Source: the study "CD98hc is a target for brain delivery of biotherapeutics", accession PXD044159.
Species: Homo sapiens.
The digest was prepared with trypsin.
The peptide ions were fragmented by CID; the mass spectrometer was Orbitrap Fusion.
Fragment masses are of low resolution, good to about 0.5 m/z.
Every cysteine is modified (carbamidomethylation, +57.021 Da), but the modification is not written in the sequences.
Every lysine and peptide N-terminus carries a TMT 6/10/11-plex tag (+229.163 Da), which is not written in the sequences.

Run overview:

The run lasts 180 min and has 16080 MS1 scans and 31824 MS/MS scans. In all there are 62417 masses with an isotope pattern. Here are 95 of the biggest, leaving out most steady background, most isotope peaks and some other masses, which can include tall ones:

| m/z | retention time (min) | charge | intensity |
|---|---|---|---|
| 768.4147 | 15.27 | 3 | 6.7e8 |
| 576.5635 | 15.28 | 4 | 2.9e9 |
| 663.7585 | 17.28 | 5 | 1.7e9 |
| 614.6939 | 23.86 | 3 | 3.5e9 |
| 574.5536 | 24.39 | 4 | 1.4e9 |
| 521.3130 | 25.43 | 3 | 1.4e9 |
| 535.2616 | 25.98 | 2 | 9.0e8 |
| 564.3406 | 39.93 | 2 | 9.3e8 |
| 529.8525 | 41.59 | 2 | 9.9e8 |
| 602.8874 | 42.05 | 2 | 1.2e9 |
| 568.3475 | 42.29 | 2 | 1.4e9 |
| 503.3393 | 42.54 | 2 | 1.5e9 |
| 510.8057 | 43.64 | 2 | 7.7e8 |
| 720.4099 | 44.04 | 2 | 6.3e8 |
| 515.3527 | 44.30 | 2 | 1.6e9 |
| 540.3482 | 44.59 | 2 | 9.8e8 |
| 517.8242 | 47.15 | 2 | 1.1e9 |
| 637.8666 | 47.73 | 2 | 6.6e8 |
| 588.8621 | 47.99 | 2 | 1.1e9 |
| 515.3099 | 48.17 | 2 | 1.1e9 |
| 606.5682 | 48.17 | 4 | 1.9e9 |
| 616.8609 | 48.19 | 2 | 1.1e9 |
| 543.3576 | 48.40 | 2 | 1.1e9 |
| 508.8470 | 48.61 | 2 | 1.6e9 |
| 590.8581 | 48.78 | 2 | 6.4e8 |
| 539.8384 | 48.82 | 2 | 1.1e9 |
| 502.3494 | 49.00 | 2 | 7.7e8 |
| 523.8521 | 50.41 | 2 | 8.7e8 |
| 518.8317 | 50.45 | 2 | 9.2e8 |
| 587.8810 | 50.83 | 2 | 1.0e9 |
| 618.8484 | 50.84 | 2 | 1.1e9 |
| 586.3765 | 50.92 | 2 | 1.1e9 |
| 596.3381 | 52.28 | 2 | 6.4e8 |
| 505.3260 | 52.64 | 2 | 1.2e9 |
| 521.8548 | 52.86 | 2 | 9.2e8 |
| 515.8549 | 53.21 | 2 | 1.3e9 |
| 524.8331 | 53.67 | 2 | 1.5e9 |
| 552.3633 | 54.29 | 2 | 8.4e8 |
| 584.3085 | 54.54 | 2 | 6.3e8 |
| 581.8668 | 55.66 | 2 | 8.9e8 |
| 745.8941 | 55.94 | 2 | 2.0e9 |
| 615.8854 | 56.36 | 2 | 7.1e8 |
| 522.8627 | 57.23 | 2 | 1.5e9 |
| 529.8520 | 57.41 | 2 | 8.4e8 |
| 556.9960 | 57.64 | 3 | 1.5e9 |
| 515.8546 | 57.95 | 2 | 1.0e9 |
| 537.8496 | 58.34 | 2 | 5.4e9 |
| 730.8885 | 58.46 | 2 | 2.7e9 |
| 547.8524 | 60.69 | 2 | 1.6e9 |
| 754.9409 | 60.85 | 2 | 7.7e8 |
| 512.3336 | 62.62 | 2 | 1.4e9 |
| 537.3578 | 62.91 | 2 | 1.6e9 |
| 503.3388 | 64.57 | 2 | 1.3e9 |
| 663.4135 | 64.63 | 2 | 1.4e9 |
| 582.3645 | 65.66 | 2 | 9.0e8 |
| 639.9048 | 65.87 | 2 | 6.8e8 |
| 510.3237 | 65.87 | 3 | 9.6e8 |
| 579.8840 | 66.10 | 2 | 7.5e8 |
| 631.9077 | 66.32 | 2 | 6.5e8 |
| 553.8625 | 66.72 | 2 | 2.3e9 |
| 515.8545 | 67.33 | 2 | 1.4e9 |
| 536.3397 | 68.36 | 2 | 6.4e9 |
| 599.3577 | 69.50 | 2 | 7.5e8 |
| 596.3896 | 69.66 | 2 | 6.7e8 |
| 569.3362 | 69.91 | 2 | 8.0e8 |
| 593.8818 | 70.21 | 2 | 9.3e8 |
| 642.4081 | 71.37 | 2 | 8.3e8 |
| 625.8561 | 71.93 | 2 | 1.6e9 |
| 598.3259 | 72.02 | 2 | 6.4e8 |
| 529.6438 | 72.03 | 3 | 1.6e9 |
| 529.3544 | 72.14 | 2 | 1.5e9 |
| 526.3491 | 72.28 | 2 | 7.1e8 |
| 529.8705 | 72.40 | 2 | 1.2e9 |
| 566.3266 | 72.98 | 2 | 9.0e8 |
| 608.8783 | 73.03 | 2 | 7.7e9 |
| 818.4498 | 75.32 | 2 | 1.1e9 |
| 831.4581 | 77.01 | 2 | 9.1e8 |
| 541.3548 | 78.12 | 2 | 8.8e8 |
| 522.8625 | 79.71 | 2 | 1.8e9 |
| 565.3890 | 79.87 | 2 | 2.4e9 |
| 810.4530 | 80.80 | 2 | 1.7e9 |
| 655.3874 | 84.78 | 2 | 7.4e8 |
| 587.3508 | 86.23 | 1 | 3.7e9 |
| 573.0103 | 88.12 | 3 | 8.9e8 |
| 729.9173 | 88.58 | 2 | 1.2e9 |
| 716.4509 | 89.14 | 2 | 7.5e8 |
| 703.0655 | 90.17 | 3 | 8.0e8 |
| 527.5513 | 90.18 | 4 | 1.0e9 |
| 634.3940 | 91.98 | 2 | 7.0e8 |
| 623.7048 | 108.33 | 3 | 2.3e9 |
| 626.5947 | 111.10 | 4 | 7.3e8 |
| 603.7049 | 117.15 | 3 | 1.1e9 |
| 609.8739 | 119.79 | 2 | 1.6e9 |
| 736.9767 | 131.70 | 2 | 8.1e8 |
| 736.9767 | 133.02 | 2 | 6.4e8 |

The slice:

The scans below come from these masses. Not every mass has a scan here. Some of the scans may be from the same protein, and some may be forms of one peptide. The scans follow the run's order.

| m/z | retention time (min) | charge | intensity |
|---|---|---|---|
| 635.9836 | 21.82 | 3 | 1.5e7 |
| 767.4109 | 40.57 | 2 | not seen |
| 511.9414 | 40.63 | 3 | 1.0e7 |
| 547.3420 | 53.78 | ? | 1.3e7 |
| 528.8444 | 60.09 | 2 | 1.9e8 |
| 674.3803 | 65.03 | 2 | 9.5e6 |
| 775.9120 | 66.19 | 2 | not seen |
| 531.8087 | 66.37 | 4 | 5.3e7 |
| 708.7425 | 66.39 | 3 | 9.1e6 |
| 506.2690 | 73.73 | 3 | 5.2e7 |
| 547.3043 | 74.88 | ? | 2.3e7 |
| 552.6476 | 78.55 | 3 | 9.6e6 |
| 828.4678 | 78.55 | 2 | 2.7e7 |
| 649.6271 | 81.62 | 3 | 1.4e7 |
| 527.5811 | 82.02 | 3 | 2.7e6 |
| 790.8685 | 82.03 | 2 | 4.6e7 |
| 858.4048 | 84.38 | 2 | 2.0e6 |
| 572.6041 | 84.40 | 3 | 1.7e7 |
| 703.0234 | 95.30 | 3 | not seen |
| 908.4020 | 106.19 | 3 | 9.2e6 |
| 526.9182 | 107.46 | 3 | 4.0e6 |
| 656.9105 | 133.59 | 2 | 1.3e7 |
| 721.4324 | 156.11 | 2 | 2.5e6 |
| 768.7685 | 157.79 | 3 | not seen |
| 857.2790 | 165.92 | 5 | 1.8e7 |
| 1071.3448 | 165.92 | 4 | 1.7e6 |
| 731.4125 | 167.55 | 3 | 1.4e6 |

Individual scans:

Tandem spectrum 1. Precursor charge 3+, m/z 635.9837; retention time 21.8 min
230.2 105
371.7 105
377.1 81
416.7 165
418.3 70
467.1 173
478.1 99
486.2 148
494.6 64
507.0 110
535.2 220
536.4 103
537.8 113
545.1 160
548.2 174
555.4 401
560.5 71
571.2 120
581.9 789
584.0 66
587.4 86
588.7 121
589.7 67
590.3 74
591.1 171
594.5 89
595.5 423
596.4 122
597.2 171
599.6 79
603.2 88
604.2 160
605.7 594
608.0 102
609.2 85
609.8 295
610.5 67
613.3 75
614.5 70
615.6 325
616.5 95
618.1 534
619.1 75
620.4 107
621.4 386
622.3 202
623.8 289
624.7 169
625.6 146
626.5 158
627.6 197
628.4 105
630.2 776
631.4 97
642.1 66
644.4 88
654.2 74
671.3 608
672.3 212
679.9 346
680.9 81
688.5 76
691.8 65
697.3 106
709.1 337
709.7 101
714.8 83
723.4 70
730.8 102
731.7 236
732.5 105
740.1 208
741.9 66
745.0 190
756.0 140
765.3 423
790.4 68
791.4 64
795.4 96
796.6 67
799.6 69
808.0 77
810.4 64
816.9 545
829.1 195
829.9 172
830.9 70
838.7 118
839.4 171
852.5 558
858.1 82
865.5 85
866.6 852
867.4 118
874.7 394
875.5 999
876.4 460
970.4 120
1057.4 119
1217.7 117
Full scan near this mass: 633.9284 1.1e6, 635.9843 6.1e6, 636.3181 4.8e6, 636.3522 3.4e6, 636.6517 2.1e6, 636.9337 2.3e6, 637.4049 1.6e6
Possible identities: {"FTGHCSCRPGVSGVR": "very strong, 99%"}
Fragment matches: 377.1 b1, 416.7 b5²⁺, 418.3 y4, 478.1 b2, 535.2 b3, 536.4 b3 iso1, 537.8 y10²⁺, 618.1 b8²⁺ or y11²⁺, 630.2 precursor-H2O³⁺, 671.3 y7, 714.8 y13²⁺, 745.0 b11²⁺, 765.3 y14²⁺, 808.0 b13-H2O²⁺, 810.4 y8-NH3, 816.9 b13²⁺, 866.6 b14²⁺

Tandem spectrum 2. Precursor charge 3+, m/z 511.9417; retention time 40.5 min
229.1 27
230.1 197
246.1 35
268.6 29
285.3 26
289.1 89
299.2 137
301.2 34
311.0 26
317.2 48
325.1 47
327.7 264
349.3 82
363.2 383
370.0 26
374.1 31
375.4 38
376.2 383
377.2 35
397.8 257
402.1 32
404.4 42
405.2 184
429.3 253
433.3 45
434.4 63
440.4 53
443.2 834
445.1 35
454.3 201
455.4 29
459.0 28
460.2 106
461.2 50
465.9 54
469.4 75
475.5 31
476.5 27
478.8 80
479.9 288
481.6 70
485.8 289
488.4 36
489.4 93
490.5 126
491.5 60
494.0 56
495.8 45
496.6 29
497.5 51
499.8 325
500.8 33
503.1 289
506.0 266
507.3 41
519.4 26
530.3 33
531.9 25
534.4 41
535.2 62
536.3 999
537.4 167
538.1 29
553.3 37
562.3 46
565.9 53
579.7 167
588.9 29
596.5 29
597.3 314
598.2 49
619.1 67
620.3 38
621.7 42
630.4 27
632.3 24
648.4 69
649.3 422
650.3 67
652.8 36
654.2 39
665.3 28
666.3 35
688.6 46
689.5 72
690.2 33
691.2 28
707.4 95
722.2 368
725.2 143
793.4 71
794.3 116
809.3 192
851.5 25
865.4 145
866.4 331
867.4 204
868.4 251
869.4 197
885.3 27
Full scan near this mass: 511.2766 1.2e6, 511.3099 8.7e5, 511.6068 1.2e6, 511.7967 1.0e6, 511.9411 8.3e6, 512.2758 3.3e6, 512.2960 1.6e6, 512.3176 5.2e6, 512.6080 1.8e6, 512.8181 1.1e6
Possible identities: {"MVHGACICK": "very strong, 99%"}
Fragment matches: 299.2 b3²⁺, 327.7 b4²⁺, 363.2 b5²⁺, 376.2 y1, 377.2 y1 iso1, 405.2 y4²⁺, 443.2 b6²⁺, 460.2 b2, 499.8 b7²⁺, 506.0 precursor-H2O³⁺, 536.3 y2, 537.4 y2 iso1, 579.7 b8²⁺, 597.3 b3, 598.2 b3 iso1, 649.3 y3, 650.3 y3 iso1, 725.2 b5, 809.3 y4, 885.3 b6

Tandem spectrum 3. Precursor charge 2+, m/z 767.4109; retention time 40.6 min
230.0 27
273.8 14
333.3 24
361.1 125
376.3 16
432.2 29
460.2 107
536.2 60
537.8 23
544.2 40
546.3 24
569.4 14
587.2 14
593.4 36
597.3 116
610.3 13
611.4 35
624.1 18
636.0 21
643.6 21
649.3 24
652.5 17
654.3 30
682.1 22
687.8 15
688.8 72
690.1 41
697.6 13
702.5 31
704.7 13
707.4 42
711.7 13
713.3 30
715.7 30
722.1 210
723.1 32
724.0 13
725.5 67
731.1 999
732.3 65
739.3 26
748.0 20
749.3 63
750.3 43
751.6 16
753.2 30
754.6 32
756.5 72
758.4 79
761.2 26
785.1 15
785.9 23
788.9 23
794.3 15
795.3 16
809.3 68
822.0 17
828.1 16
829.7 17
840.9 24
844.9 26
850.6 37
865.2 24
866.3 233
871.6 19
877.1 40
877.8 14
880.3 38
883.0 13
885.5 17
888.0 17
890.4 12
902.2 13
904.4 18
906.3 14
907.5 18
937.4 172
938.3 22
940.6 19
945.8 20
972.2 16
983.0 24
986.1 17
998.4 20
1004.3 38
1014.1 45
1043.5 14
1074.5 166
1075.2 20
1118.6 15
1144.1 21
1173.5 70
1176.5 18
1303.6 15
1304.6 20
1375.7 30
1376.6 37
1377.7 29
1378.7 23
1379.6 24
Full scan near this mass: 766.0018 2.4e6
The same neutral mass as scan 2, in a different charge state and at about the same time. The peaks in common include scan 2's b2, b3, b5, y2, y3 and y4.
Possible identities: {"MVHGACICK": "very strong, 99%"}
Fragment matches: 333.3 a1, 361.1 b1, 432.2 a2, 460.2 b2, 536.2 y2, 537.8 y7²⁺, 597.3 b3, 649.3 y3, 654.3 b4, 707.4 b5-H2O, 725.5 b5, 758.4 precursor-H2O²⁺, 809.3 y4, 937.4 y6, 938.3 y6 iso1, 1074.5 y7, 1173.5 y8

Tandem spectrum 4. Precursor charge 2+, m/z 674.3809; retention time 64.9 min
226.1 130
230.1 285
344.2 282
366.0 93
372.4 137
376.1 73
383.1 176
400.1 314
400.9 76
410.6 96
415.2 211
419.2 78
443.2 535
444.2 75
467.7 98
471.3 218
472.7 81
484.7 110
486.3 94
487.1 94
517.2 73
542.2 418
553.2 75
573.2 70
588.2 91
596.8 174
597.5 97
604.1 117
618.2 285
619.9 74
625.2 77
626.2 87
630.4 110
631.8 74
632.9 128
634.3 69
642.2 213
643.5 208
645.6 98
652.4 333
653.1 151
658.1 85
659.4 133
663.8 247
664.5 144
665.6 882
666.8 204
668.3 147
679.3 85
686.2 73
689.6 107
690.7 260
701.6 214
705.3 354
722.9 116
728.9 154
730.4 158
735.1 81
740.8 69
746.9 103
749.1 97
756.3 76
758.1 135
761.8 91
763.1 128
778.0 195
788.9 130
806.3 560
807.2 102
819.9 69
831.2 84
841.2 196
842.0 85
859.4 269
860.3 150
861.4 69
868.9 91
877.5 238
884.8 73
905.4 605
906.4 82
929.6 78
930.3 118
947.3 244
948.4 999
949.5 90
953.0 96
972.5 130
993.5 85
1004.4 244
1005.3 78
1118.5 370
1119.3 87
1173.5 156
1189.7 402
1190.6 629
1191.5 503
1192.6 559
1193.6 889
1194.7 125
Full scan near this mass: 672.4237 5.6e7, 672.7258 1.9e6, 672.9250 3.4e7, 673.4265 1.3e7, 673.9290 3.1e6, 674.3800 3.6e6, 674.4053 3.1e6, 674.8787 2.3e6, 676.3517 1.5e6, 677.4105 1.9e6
Possible identities: {"NVVTSFAPQR": "very strong, 99%"}
Fragment matches: 344.2 b1, 383.1 y3-NH3, 400.1 y3, 415.2 a2, 443.2 b2, 444.2 b2 iso1, 471.3 y4, 542.2 b3, 618.2 y5, 625.2 b4-H2O, 626.2 b4-NH3, 665.6 precursor-H2O²⁺, 705.3 y6, 730.4 b5, 806.3 y7, 807.2 y7 iso1, 859.4 b6-H2O, 860.3 b6-H2O iso1, 877.5 b6, 905.4 y8, 906.4 y8 iso1, 948.4 b7, 949.5 b7 iso1, 1004.4 y9, 1005.3 y9 iso1, 1173.5 b9

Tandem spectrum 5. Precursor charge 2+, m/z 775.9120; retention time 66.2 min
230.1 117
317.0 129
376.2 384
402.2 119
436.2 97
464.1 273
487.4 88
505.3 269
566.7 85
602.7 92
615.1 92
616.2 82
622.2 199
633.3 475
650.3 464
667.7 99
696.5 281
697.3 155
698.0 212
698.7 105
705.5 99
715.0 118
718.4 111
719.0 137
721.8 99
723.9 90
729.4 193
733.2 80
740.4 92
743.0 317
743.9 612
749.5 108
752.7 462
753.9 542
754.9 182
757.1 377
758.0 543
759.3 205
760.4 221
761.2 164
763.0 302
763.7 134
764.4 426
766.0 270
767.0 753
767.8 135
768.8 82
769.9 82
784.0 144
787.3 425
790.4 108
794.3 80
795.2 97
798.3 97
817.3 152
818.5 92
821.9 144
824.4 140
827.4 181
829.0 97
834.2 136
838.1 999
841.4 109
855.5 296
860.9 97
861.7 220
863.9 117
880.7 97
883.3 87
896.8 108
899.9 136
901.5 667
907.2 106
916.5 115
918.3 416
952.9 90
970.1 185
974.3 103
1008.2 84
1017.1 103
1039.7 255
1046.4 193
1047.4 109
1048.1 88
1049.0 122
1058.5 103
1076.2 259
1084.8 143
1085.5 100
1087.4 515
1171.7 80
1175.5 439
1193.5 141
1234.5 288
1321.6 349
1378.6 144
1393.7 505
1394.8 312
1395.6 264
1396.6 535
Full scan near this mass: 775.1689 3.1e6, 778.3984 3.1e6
Possible identities: {"SFWHMQEK": "very strong, 99%"}
Fragment matches: 317.0 b1, 376.2 y1, 436.2 a2, 464.1 b2, 505.3 y2, 622.2 a3, 633.3 y3, 650.3 b3, 764.4 y4, 767.0 precursor-H2O²⁺, 787.3 b4, 901.5 y5, 918.3 b5, 1046.4 b6, 1047.4 b6 iso1, 1087.4 y6, 1175.5 b7, 1234.5 y7

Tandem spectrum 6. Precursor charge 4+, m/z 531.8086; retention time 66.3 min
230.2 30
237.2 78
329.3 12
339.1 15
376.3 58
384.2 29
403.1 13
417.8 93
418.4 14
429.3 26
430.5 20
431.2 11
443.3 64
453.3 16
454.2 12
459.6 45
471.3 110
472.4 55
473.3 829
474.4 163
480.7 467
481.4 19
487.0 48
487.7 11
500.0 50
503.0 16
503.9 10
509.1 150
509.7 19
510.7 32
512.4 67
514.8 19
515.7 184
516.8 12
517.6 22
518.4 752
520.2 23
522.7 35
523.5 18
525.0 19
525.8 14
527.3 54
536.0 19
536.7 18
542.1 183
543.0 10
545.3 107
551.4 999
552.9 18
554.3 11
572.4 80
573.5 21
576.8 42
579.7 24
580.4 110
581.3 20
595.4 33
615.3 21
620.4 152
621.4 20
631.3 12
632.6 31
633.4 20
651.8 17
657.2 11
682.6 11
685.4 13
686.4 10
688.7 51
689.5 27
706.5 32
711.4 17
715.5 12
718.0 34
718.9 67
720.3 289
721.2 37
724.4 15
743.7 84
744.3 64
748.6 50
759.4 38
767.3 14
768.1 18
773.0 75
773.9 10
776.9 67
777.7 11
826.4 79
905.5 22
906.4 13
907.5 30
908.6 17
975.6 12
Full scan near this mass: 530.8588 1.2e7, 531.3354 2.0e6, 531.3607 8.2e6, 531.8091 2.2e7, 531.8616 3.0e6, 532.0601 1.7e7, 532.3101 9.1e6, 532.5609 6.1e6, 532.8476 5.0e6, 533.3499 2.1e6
Possible identities: {"PGPVPAHSLCGHLVPK": "very strong, 99%"}
Fragment matches: 376.3 y1, 384.2 b2, 473.3 y2, 474.4 y2 iso1, 480.7 b12³⁺, 487.0 b8²⁺, 515.7 y12³⁺, 518.4 b13³⁺, 551.4 b14³⁺, 572.4 y3, 573.5 y3 iso1, 576.8 y8²⁺, 580.4 b4, 581.3 b4 iso1, 620.4 y9²⁺, 720.3 b12²⁺, 748.6 b6, 773.0 y12²⁺, 776.9 b13²⁺, 826.4 b14²⁺

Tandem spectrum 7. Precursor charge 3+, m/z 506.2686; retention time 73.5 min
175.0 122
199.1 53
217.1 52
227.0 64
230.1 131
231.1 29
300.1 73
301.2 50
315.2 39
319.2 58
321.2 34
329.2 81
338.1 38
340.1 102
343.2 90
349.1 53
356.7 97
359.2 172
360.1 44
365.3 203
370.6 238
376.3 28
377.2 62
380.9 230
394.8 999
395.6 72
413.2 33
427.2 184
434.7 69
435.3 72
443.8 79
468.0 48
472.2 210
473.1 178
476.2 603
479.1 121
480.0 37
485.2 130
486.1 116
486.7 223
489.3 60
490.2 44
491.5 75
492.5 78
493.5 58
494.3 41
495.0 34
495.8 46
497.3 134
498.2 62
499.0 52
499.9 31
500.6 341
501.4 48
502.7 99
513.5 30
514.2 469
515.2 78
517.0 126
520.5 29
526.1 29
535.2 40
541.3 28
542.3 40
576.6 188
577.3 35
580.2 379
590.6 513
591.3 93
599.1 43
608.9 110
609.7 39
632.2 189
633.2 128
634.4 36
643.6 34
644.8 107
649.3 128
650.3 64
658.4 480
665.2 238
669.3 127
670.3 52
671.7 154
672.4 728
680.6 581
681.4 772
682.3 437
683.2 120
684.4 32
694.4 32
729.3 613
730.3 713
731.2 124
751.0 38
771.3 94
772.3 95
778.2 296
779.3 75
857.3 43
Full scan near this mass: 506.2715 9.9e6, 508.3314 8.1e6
Possible identities: {"ELCRPFFYR": "very strong, 99%"}
Fragment matches: 175.0 y1, 338.1 y2, 359.2 b1, 360.1 b1 iso1, 365.3 y5²⁺, 394.8 b4²⁺, 472.2 b2, 485.2 y3, 517.0 b6²⁺, 580.2 y8²⁺, 590.6 b7²⁺, 632.2 y4 or b3, 671.7 b8²⁺, 729.3 y5

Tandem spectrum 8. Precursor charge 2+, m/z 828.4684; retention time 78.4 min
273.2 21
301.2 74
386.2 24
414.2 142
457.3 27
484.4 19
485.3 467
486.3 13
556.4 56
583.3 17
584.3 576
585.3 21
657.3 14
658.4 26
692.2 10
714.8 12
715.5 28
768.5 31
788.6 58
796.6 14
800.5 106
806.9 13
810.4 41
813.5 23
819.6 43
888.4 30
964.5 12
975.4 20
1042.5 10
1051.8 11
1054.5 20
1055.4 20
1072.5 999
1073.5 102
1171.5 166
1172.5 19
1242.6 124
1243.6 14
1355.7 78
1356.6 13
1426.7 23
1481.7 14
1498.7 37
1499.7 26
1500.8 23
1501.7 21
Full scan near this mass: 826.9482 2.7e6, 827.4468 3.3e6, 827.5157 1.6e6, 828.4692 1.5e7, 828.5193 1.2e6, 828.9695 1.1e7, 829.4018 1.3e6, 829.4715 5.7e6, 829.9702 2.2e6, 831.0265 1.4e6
Possible identities: {"ALAVPSPVSNSASAR": "very strong, 99%"}
Fragment matches: 273.2 a1, 301.2 b1, 414.2 b2, 457.3 a3, 485.3 b3, 486.3 b3 iso1, 556.4 a4, 584.3 b4, 585.3 b4 iso1, 768.5 b6, 819.6 precursor-H2O²⁺, 888.4 y9, 964.5 b8, 975.4 y10, 1054.5 y11-H2O, 1055.4 y11-NH3, 1072.5 y11, 1073.5 y11 iso1, 1171.5 y12, 1172.5 y12 iso1, 1242.6 y13, 1243.6 y13 iso1, 1355.7 y14, 1356.6 y14 iso1

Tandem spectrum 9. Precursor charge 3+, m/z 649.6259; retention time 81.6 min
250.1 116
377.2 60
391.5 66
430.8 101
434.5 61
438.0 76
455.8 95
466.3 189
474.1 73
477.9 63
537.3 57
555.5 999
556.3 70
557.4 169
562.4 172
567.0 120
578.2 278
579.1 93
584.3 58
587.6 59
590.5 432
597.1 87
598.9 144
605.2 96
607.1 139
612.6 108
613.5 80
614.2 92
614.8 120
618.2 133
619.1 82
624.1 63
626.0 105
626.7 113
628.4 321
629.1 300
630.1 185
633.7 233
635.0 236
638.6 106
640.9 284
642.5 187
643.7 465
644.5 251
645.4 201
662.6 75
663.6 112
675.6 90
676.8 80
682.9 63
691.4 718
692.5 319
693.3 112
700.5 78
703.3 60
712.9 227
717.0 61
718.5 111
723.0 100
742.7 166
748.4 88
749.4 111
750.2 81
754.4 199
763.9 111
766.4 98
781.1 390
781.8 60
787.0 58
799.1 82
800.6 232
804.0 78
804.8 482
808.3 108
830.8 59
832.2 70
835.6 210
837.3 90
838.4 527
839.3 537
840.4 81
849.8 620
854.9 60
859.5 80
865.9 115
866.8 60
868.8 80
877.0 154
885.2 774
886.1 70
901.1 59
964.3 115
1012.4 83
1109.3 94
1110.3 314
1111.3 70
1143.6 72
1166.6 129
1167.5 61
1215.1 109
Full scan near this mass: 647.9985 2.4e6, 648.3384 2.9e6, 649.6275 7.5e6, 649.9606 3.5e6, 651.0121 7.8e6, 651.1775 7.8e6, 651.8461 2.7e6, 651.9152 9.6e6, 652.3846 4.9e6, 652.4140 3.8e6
Possible identities: {"GFSGIFPACHPCHAC": "very strong, 99%"}
Fragment matches: 250.1 y2, 555.5 y9²⁺, 578.2 b4, 579.1 b4 iso1, 590.5 b14³⁺, 629.1 y10²⁺, 643.7 precursor-H2O³⁺, 691.4 b5, 692.5 b5 iso1, 781.1 y6 or b12²⁺, 830.8 y14²⁺, 838.4 b6, 849.8 b13²⁺, 885.2 b14²⁺, 1012.4 y8, 1109.3 y9, 1166.6 b9, 1167.5 b9 iso1

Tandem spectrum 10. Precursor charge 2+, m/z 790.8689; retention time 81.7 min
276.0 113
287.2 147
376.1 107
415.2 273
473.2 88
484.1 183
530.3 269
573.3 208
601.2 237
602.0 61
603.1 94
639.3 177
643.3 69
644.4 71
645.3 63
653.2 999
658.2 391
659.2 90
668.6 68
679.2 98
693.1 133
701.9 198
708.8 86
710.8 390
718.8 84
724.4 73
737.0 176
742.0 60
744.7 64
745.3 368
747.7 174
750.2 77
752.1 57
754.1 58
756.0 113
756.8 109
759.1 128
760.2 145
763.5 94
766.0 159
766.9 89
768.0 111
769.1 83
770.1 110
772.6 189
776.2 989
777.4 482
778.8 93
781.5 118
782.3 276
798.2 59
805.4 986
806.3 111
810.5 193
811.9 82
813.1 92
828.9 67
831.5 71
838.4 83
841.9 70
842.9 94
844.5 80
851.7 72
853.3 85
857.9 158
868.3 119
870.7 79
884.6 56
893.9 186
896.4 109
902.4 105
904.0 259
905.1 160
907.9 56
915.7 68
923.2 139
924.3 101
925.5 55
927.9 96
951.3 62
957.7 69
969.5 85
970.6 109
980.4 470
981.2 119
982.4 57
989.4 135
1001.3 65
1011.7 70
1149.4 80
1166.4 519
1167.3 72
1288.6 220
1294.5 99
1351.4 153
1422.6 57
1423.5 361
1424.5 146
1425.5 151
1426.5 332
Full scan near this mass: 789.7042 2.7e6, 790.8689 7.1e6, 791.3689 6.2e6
Possible identities: {"GQWGFPSCRPC": "very strong, 99%"}
Fragment matches: 276.0 y2, 287.2 b1, 415.2 b2, 573.3 a3, 601.2 b3, 653.2 b9²⁺, 658.2 b4, 659.2 b4 iso1, 679.2 y5, 776.2 y6, 777.4 y6 iso1, 805.4 b5, 806.3 b5 iso1, 902.4 b6, 923.2 y7, 924.3 y7 iso1, 980.4 y8, 981.2 y8 iso1, 989.4 b7, 1149.4 b8, 1166.4 y9, 1167.3 y9 iso1, 1288.6 b9-NH3, 1294.5 y10

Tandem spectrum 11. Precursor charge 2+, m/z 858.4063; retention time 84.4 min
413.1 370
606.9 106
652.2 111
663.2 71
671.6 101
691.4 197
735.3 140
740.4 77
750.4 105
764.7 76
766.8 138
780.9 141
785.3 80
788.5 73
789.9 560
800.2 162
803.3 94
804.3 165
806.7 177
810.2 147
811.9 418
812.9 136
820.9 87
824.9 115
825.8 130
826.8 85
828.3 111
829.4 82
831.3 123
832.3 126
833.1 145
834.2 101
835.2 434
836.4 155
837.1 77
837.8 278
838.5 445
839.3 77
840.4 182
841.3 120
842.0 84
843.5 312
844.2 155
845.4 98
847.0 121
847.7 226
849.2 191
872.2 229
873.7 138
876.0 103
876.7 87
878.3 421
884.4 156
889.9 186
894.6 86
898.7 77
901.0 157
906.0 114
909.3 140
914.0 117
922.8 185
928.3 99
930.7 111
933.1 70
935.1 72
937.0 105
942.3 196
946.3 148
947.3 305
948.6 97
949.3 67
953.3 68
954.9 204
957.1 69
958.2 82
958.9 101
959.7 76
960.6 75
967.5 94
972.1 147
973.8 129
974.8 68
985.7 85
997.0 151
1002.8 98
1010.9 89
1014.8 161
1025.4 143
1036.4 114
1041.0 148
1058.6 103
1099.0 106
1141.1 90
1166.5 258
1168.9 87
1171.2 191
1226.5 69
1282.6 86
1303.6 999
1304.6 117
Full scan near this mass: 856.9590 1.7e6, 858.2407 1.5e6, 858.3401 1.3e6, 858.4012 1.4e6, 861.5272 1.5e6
Against scan 9, this peptide measures about 231.06 Da lighter. Recurring here: scan 9's b5, b6 and b9. Moved by the same mass: that scan's y9 to 878.3 (y7 here).
Possible identities: {"GFSGIFPACHPCH": "strong, 95%"}
Fragment matches: 413.1 y3, 691.4 b5, 838.5 b6, 878.3 y7, 1025.4 y8, 1166.5 b9, 1282.6 y11, 1303.6 b10, 1304.6 b10 iso1

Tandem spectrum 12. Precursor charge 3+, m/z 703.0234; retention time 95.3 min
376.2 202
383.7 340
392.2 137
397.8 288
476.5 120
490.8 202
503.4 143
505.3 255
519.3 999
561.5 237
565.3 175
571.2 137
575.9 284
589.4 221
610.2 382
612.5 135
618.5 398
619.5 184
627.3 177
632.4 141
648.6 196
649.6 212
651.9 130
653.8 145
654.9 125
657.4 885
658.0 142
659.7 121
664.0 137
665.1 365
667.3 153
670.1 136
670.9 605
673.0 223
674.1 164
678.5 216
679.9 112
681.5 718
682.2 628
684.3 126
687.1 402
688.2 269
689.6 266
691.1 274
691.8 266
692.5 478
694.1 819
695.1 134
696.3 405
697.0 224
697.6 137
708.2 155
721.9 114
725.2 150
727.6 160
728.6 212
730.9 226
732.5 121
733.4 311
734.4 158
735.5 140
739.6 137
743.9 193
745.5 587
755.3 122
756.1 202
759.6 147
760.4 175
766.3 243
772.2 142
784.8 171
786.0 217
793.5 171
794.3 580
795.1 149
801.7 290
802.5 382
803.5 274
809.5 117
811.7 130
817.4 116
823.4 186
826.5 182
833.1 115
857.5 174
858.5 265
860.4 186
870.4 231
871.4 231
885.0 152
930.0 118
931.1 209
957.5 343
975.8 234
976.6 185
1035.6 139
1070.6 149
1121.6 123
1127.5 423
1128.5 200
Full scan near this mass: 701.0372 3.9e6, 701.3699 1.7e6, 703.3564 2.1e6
Possible identities: {"CLPGHWGLSHDLLGCR": "very strong, 99%"}
Fragment matches: 392.2 y3, 503.4 b2, 505.3 y4, 519.3 b7²⁺, 575.9 b8²⁺, 618.5 y5, 657.4 b4 or y11²⁺, 733.4 y6, 734.4 y6 iso1, 745.5 b11²⁺, 794.3 b5, 795.1 b5 iso1, 858.5 b13²⁺, 870.4 y7, 957.5 y8, 1070.6 y9, 1127.5 y10, 1128.5 y10 iso1

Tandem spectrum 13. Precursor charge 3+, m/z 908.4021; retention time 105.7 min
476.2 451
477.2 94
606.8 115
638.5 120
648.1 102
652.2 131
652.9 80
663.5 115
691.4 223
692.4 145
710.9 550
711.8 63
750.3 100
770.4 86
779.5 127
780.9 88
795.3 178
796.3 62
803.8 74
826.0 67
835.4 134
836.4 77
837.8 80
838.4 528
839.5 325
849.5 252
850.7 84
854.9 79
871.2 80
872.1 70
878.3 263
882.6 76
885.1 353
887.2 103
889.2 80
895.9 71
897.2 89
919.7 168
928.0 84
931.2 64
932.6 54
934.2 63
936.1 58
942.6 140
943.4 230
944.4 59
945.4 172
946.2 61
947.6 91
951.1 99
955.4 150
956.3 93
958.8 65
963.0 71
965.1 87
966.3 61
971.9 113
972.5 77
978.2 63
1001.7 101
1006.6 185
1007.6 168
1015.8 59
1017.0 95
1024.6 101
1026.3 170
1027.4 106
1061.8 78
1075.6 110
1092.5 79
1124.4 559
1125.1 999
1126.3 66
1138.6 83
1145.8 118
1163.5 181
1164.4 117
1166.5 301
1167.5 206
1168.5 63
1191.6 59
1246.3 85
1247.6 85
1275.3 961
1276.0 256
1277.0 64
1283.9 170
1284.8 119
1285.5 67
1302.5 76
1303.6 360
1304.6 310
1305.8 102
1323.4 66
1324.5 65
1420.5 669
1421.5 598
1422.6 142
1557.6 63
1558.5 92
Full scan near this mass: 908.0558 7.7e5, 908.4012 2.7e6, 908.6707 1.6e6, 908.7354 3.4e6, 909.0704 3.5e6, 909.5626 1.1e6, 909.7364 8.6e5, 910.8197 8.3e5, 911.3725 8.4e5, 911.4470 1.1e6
Compared with scan 9, this peptide measures about 776.33 Da heavier. Shared peaks include that scan's b5, b6, b9, b13²⁺ and b14²⁺. Shifted by that mass, divided by the ion's charge: that scan's y2 to 1026.3 (y8 here), y9²⁺ to 943.4 (y15²⁺ here), y10²⁺ to 1017.0 (y16²⁺ here).
Possible identities: {"GFSGIFPACHPCHACFGDWDR": "very strong, 99%"}
Fragment matches: 476.2 y3, 477.2 y3 iso1, 648.1 y5, 652.2 b10²⁺, 691.4 b5, 710.9 y11²⁺, 750.3 b18³⁺, 770.4 y12-H2O²⁺, 779.5 y12²⁺, 780.9 b12²⁺, 795.3 y6, 796.3 y6 iso1, 838.4 b6, 839.5 b6 iso1, 849.5 b13²⁺, 885.1 b14²⁺, 943.4 y15²⁺, 955.4 y7, 956.3 y7 iso1, 965.1 b15²⁺, 1006.6 b8, 1017.0 y16²⁺, 1026.3 y8, 1027.4 y8 iso1, 1124.4 b18²⁺, 1138.6 a9, 1163.5 y9, 1164.4 y9 iso1, 1166.5 b9, 1167.5 b9 iso1, 1275.3 b20²⁺, 1303.6 b10, 1304.6 b10 iso1, 1323.4 y10, 1324.5 y10 iso1, 1420.5 y11, 1421.5 y11 iso1, 1557.6 y12

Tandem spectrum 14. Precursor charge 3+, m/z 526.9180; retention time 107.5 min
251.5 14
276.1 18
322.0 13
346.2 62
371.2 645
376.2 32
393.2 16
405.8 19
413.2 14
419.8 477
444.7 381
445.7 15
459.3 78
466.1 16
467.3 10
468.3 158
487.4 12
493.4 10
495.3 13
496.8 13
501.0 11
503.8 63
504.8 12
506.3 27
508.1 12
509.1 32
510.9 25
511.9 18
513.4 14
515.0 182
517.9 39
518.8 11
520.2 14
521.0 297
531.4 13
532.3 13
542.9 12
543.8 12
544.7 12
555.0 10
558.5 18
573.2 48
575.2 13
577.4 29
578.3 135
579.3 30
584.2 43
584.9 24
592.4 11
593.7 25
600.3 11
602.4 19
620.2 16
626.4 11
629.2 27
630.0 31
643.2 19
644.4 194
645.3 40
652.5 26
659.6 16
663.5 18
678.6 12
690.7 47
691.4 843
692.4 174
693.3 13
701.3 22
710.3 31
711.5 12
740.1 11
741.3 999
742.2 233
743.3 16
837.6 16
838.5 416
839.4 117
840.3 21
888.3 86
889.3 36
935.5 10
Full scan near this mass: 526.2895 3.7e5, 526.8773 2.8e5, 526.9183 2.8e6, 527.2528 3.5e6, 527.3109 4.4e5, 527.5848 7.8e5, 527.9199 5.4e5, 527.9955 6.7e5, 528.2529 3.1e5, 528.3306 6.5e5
Relative to scan 11, this peptide measures about 137.07 Da lighter. Shared peaks include scan 11's b5 and b6. Shifted by that mass: that scan's y7 to 741.3 (y6 here), y8 to 888.3 (y7 here).
Possible identities: {"GFSGIFPACHPC": "very strong, 99%"}
Fragment matches: 371.2 y6²⁺, 419.8 b6²⁺, 444.7 y7²⁺, 459.3 b7-H2O²⁺, 468.3 b7²⁺, 503.8 b8²⁺, 521.0 precursor-H2O³⁺, 573.2 y4, 578.3 b4, 579.3 b4 iso1, 644.4 y5, 645.3 y5 iso1, 652.5 b10²⁺, 691.4 b5, 692.4 b5 iso1, 741.3 y6, 742.2 y6 iso1, 838.5 b6, 839.4 b6 iso1, 888.3 y7, 889.3 y7 iso1

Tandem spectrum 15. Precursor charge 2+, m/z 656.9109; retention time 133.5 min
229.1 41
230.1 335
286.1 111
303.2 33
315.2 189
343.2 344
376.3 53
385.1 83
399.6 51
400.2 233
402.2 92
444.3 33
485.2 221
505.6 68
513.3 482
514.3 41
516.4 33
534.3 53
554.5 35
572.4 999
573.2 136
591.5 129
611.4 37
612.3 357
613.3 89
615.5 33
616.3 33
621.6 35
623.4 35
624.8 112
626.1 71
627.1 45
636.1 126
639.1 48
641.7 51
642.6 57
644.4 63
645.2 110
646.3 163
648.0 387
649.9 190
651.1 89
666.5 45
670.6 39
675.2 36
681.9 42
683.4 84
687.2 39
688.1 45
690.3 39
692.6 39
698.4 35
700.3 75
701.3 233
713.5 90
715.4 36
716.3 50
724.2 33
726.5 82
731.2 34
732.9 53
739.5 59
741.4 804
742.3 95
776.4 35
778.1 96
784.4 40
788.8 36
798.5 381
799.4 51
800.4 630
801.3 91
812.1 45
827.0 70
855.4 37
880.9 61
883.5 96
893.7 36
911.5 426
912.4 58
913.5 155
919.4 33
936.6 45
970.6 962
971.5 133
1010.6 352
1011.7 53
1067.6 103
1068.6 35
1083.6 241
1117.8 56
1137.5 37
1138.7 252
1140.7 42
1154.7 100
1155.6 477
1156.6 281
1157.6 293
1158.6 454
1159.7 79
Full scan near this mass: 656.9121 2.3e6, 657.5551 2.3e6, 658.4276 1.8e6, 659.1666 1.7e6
Possible identities: {"LGIVQ(+0.98)GIVGAR": "very strong, 99%"}
Fragment matches: 229.1 y2-NH3, 286.1 y3-NH3, 303.2 y3, 315.2 a1, 343.2 b1, 385.1 y4-NH3, 400.2 b2, 402.2 y4, 513.3 b3, 514.3 b3 iso1, 572.4 y6, 573.2 y6 iso1, 612.3 b4, 613.3 b4 iso1, 648.0 precursor-H2O²⁺, 701.3 y7, 741.4 b5, 742.3 b5 iso1, 798.5 b6, 799.4 b6 iso1, 800.4 y8, 801.3 y8 iso1, 911.5 b7, 912.4 b7 iso1, 913.5 y9, 970.6 y10, 971.5 y10 iso1, 1010.6 b8, 1011.7 b8 iso1, 1067.6 b9, 1068.6 b9 iso1, 1138.7 b10

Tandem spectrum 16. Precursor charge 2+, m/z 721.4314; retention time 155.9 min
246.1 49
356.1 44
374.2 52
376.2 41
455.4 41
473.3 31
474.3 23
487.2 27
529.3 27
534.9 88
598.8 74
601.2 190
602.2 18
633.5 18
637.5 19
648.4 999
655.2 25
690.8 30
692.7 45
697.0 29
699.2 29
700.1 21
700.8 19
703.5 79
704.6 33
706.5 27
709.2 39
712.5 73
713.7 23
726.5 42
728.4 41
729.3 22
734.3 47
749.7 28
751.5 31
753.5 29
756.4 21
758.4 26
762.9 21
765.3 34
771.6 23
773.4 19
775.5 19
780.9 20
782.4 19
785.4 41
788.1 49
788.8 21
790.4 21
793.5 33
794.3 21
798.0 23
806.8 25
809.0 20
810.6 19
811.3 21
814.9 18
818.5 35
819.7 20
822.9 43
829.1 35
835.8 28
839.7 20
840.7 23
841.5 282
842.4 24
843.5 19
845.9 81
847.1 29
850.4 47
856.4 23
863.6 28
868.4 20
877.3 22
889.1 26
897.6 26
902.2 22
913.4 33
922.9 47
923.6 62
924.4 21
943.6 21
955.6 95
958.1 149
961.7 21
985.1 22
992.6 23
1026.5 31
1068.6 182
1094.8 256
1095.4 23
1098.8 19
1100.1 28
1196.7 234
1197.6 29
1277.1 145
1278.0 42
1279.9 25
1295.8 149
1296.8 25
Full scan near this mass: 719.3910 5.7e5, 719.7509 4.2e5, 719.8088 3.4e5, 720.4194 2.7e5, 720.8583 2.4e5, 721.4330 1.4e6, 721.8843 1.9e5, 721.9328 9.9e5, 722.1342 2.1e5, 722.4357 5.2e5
Possible identities: {"SVLQAINLQVQ": "very strong, 99%"}
Fragment matches: 246.1 y2, 356.1 y3-H2O, 374.2 y3, 487.2 y4, 529.3 b3, 601.2 y5, 602.2 y5 iso1, 728.4 b5, 729.3 b5 iso1, 785.4 y7, 841.5 b6, 842.4 b6 iso1, 913.4 y8, 955.6 b7, 1026.5 y9, 1068.6 b8, 1196.7 b9, 1197.6 b9 iso1, 1295.8 b10, 1296.8 b10 iso1

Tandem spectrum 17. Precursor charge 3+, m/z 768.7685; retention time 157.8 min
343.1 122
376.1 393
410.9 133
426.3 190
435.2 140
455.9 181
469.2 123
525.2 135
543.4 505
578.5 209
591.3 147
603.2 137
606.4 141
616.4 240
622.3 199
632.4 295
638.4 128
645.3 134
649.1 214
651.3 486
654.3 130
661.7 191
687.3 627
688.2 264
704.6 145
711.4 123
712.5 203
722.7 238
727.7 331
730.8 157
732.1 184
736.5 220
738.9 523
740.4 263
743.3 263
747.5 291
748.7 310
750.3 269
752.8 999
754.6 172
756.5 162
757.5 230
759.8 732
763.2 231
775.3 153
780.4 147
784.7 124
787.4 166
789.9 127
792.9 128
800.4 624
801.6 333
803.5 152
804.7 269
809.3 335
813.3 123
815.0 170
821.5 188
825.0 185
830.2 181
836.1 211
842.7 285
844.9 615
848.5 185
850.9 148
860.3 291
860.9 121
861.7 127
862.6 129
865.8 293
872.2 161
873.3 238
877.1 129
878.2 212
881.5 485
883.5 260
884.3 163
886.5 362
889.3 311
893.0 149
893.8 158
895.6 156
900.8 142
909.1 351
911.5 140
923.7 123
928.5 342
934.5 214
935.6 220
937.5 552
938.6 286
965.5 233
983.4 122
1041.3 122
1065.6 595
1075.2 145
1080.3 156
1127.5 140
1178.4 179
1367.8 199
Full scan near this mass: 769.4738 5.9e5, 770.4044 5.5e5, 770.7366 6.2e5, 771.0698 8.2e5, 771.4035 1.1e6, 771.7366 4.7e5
Possible identities: {"LSIPASAEQIQHLAGAIAER": "very strong, 99%"}
Fragment matches: 543.4 b3, 616.4 y6, 687.3 y7, 688.2 y7 iso1, 711.4 b5, 752.8 b12²⁺, 800.4 y8, 801.6 y8 iso1, 809.3 b13²⁺, 844.9 b14²⁺, 881.5 y17²⁺, 909.1 b16²⁺, 937.5 y9, 938.6 y9 iso1, 965.5 b17²⁺, 1065.6 y10 or b19²⁺, 1367.8 b11

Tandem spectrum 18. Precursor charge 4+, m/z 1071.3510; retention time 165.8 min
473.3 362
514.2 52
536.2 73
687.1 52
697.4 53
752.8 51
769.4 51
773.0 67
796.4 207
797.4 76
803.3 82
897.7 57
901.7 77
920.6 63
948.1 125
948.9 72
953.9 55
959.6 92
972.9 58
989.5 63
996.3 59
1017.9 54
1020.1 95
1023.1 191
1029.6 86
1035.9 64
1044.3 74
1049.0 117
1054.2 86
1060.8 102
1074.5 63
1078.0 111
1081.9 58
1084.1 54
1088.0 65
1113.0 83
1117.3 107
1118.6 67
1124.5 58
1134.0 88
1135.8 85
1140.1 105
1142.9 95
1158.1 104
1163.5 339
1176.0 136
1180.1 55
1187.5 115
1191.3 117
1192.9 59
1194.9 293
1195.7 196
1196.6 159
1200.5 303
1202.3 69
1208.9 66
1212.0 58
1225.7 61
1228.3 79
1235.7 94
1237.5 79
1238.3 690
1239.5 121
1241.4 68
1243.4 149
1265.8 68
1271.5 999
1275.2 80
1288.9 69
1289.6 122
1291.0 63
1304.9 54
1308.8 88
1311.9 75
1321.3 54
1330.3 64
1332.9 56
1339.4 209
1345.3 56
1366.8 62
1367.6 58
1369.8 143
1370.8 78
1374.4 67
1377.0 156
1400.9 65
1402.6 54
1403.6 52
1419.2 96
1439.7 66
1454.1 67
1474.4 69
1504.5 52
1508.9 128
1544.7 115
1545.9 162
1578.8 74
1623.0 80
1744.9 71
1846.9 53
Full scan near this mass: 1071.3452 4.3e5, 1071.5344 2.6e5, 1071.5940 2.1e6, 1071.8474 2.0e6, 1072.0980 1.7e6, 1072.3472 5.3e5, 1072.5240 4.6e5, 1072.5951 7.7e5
Compared with scan 6, the neutral mass is about 2158.17 Da heavier. The peaks in common include that scan's y2 and y12²⁺. Moved by the same mass, divided by the ion's charge: scan 6's b12³⁺ to 1200.5 (b30³⁺ here).
Possible identities: {"LEPQVPEQWAELELIVQRPGPVPAHSLCGHLVPK": "strong, 90%"}
Fragment matches: 473.3 y2, 697.4 b4, 773.0 y12²⁺, 796.4 b5, 797.4 b5 iso1, 948.1 y16²⁺, 1140.1 y19²⁺, 1194.9 b18²⁺, 1200.5 b30³⁺, 1243.4 b19²⁺, 1271.5 b20²⁺ or y32³⁺, 1369.8 b22²⁺, 1544.7 y12

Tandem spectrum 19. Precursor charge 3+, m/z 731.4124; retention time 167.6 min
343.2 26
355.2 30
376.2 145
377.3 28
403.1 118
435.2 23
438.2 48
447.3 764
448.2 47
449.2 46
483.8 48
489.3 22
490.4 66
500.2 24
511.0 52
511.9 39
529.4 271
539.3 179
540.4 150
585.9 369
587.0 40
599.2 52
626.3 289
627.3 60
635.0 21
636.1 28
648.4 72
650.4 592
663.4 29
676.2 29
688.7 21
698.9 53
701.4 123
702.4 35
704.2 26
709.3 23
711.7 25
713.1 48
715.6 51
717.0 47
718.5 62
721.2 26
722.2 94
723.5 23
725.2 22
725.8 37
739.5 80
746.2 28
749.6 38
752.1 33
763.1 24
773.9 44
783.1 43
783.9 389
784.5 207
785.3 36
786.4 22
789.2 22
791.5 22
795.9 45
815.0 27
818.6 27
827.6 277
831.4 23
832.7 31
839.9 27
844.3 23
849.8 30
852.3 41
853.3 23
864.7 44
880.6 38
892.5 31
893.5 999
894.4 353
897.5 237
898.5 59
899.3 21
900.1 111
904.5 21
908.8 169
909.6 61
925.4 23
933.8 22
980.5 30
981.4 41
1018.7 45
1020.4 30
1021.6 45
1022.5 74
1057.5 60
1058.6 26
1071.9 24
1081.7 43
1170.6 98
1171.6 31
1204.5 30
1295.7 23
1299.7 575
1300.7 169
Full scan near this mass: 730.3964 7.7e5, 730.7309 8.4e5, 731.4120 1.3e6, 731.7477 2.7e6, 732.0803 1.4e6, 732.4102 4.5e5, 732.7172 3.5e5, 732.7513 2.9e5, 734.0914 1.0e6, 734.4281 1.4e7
Possible identities: {"IFPNPVCLEPGISYK": "very strong, 99%"}
Fragment matches: 343.2 b1, 376.2 y1, 377.3 y1 iso1, 447.3 y6²⁺, 490.4 b2, 529.4 b7²⁺, 539.3 y2, 585.9 b8²⁺, 626.3 y3, 627.3 y3 iso1, 650.4 b9²⁺, 701.4 b4, 702.4 b4 iso1, 739.5 y4, 783.9 b12²⁺, 827.6 b13²⁺, 893.5 y6, 894.4 y6 iso1, 897.5 b6, 898.5 b6 iso1, 900.1 b14-H2O²⁺, 908.8 b14²⁺, 1022.5 y7, 1057.5 b7, 1058.6 b7 iso1, 1170.6 b8, 1171.6 b8 iso1, 1295.7 y9, 1299.7 b9, 1300.7 b9 iso1

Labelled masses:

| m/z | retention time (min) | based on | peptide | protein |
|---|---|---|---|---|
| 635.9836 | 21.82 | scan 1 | FTGHCSCRPGVSGVR | LAMB2 |
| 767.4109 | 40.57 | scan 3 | MVHGACICK | LAMB2 |
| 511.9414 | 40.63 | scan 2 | MVHGACICK | LAMB2 |
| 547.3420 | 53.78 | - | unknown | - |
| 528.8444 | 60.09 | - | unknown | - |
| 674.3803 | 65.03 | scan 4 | NVVTSFAPQR | LAMB2 |
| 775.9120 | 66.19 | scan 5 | SFWHMQEK | LAMB2 |
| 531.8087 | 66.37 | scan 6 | PGPVPAHSLCGHLVPK | LAMB2 |
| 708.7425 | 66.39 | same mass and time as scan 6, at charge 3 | PGPVPAHSLCGHLVPK | LAMB2 |
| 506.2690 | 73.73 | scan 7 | ELCRPFFYR | LAMB2 |
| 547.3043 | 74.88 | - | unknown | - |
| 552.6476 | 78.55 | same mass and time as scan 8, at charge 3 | ALAVPSPVSNSASAR | LAMB2 |
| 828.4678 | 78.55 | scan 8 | ALAVPSPVSNSASAR | LAMB2 |
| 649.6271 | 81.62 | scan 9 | GFSGIFPACHPCHAC | LAMB2 |
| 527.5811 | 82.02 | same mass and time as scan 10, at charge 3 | GQWGFPSCRPC | LAMB2 |
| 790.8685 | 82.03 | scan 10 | GQWGFPSCRPC | LAMB2 |
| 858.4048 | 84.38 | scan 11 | GFSGIFPACHPCH | LAMB2 |
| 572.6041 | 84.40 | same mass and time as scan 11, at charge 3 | GFSGIFPACHPCH | LAMB2 |
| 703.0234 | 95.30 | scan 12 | CLPGHWGLSHDLLGCR | LAMB2 |
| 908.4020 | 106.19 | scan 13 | GFSGIFPACHPCHACFGDWDR | LAMB2 |
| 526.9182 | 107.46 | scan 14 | GFSGIFPACHPC | LAMB2 |
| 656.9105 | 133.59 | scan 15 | LGIVQ(+0.98)GIVGAR | LAMB2 |
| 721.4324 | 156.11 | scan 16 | SVLQAINLQVQ | LAMB2 |
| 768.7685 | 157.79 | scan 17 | LSIPASAEQIQHLAGAIAER | LAMB2 |
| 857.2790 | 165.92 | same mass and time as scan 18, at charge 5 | LEPQVPEQWAELELIVQRPGPVPAHSLCGHLVPK | LAMB2 |
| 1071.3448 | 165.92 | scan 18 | LEPQVPEQWAELELIVQRPGPVPAHSLCGHLVPK | LAMB2 |
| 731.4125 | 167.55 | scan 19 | IFPNPVCLEPGISYK | LAMB2 |

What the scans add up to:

- Scans 1, 2, 3, 4, 5, 6, 7, 8, 9, 10, 11, 12, 13, 14, 15, 16, 17, 18 and 19: 18 peptides of Laminin subunit beta-2 (LAMB2, P55268). These scans cover residues 110-119, 305-313, 387-395, 505-520, 627-660, 676-690, 867-877, 1158-1172, 1179-1199, 1230-1248, 1351-1365, 1543-1562 and 1782-1792 of its 1798 residues.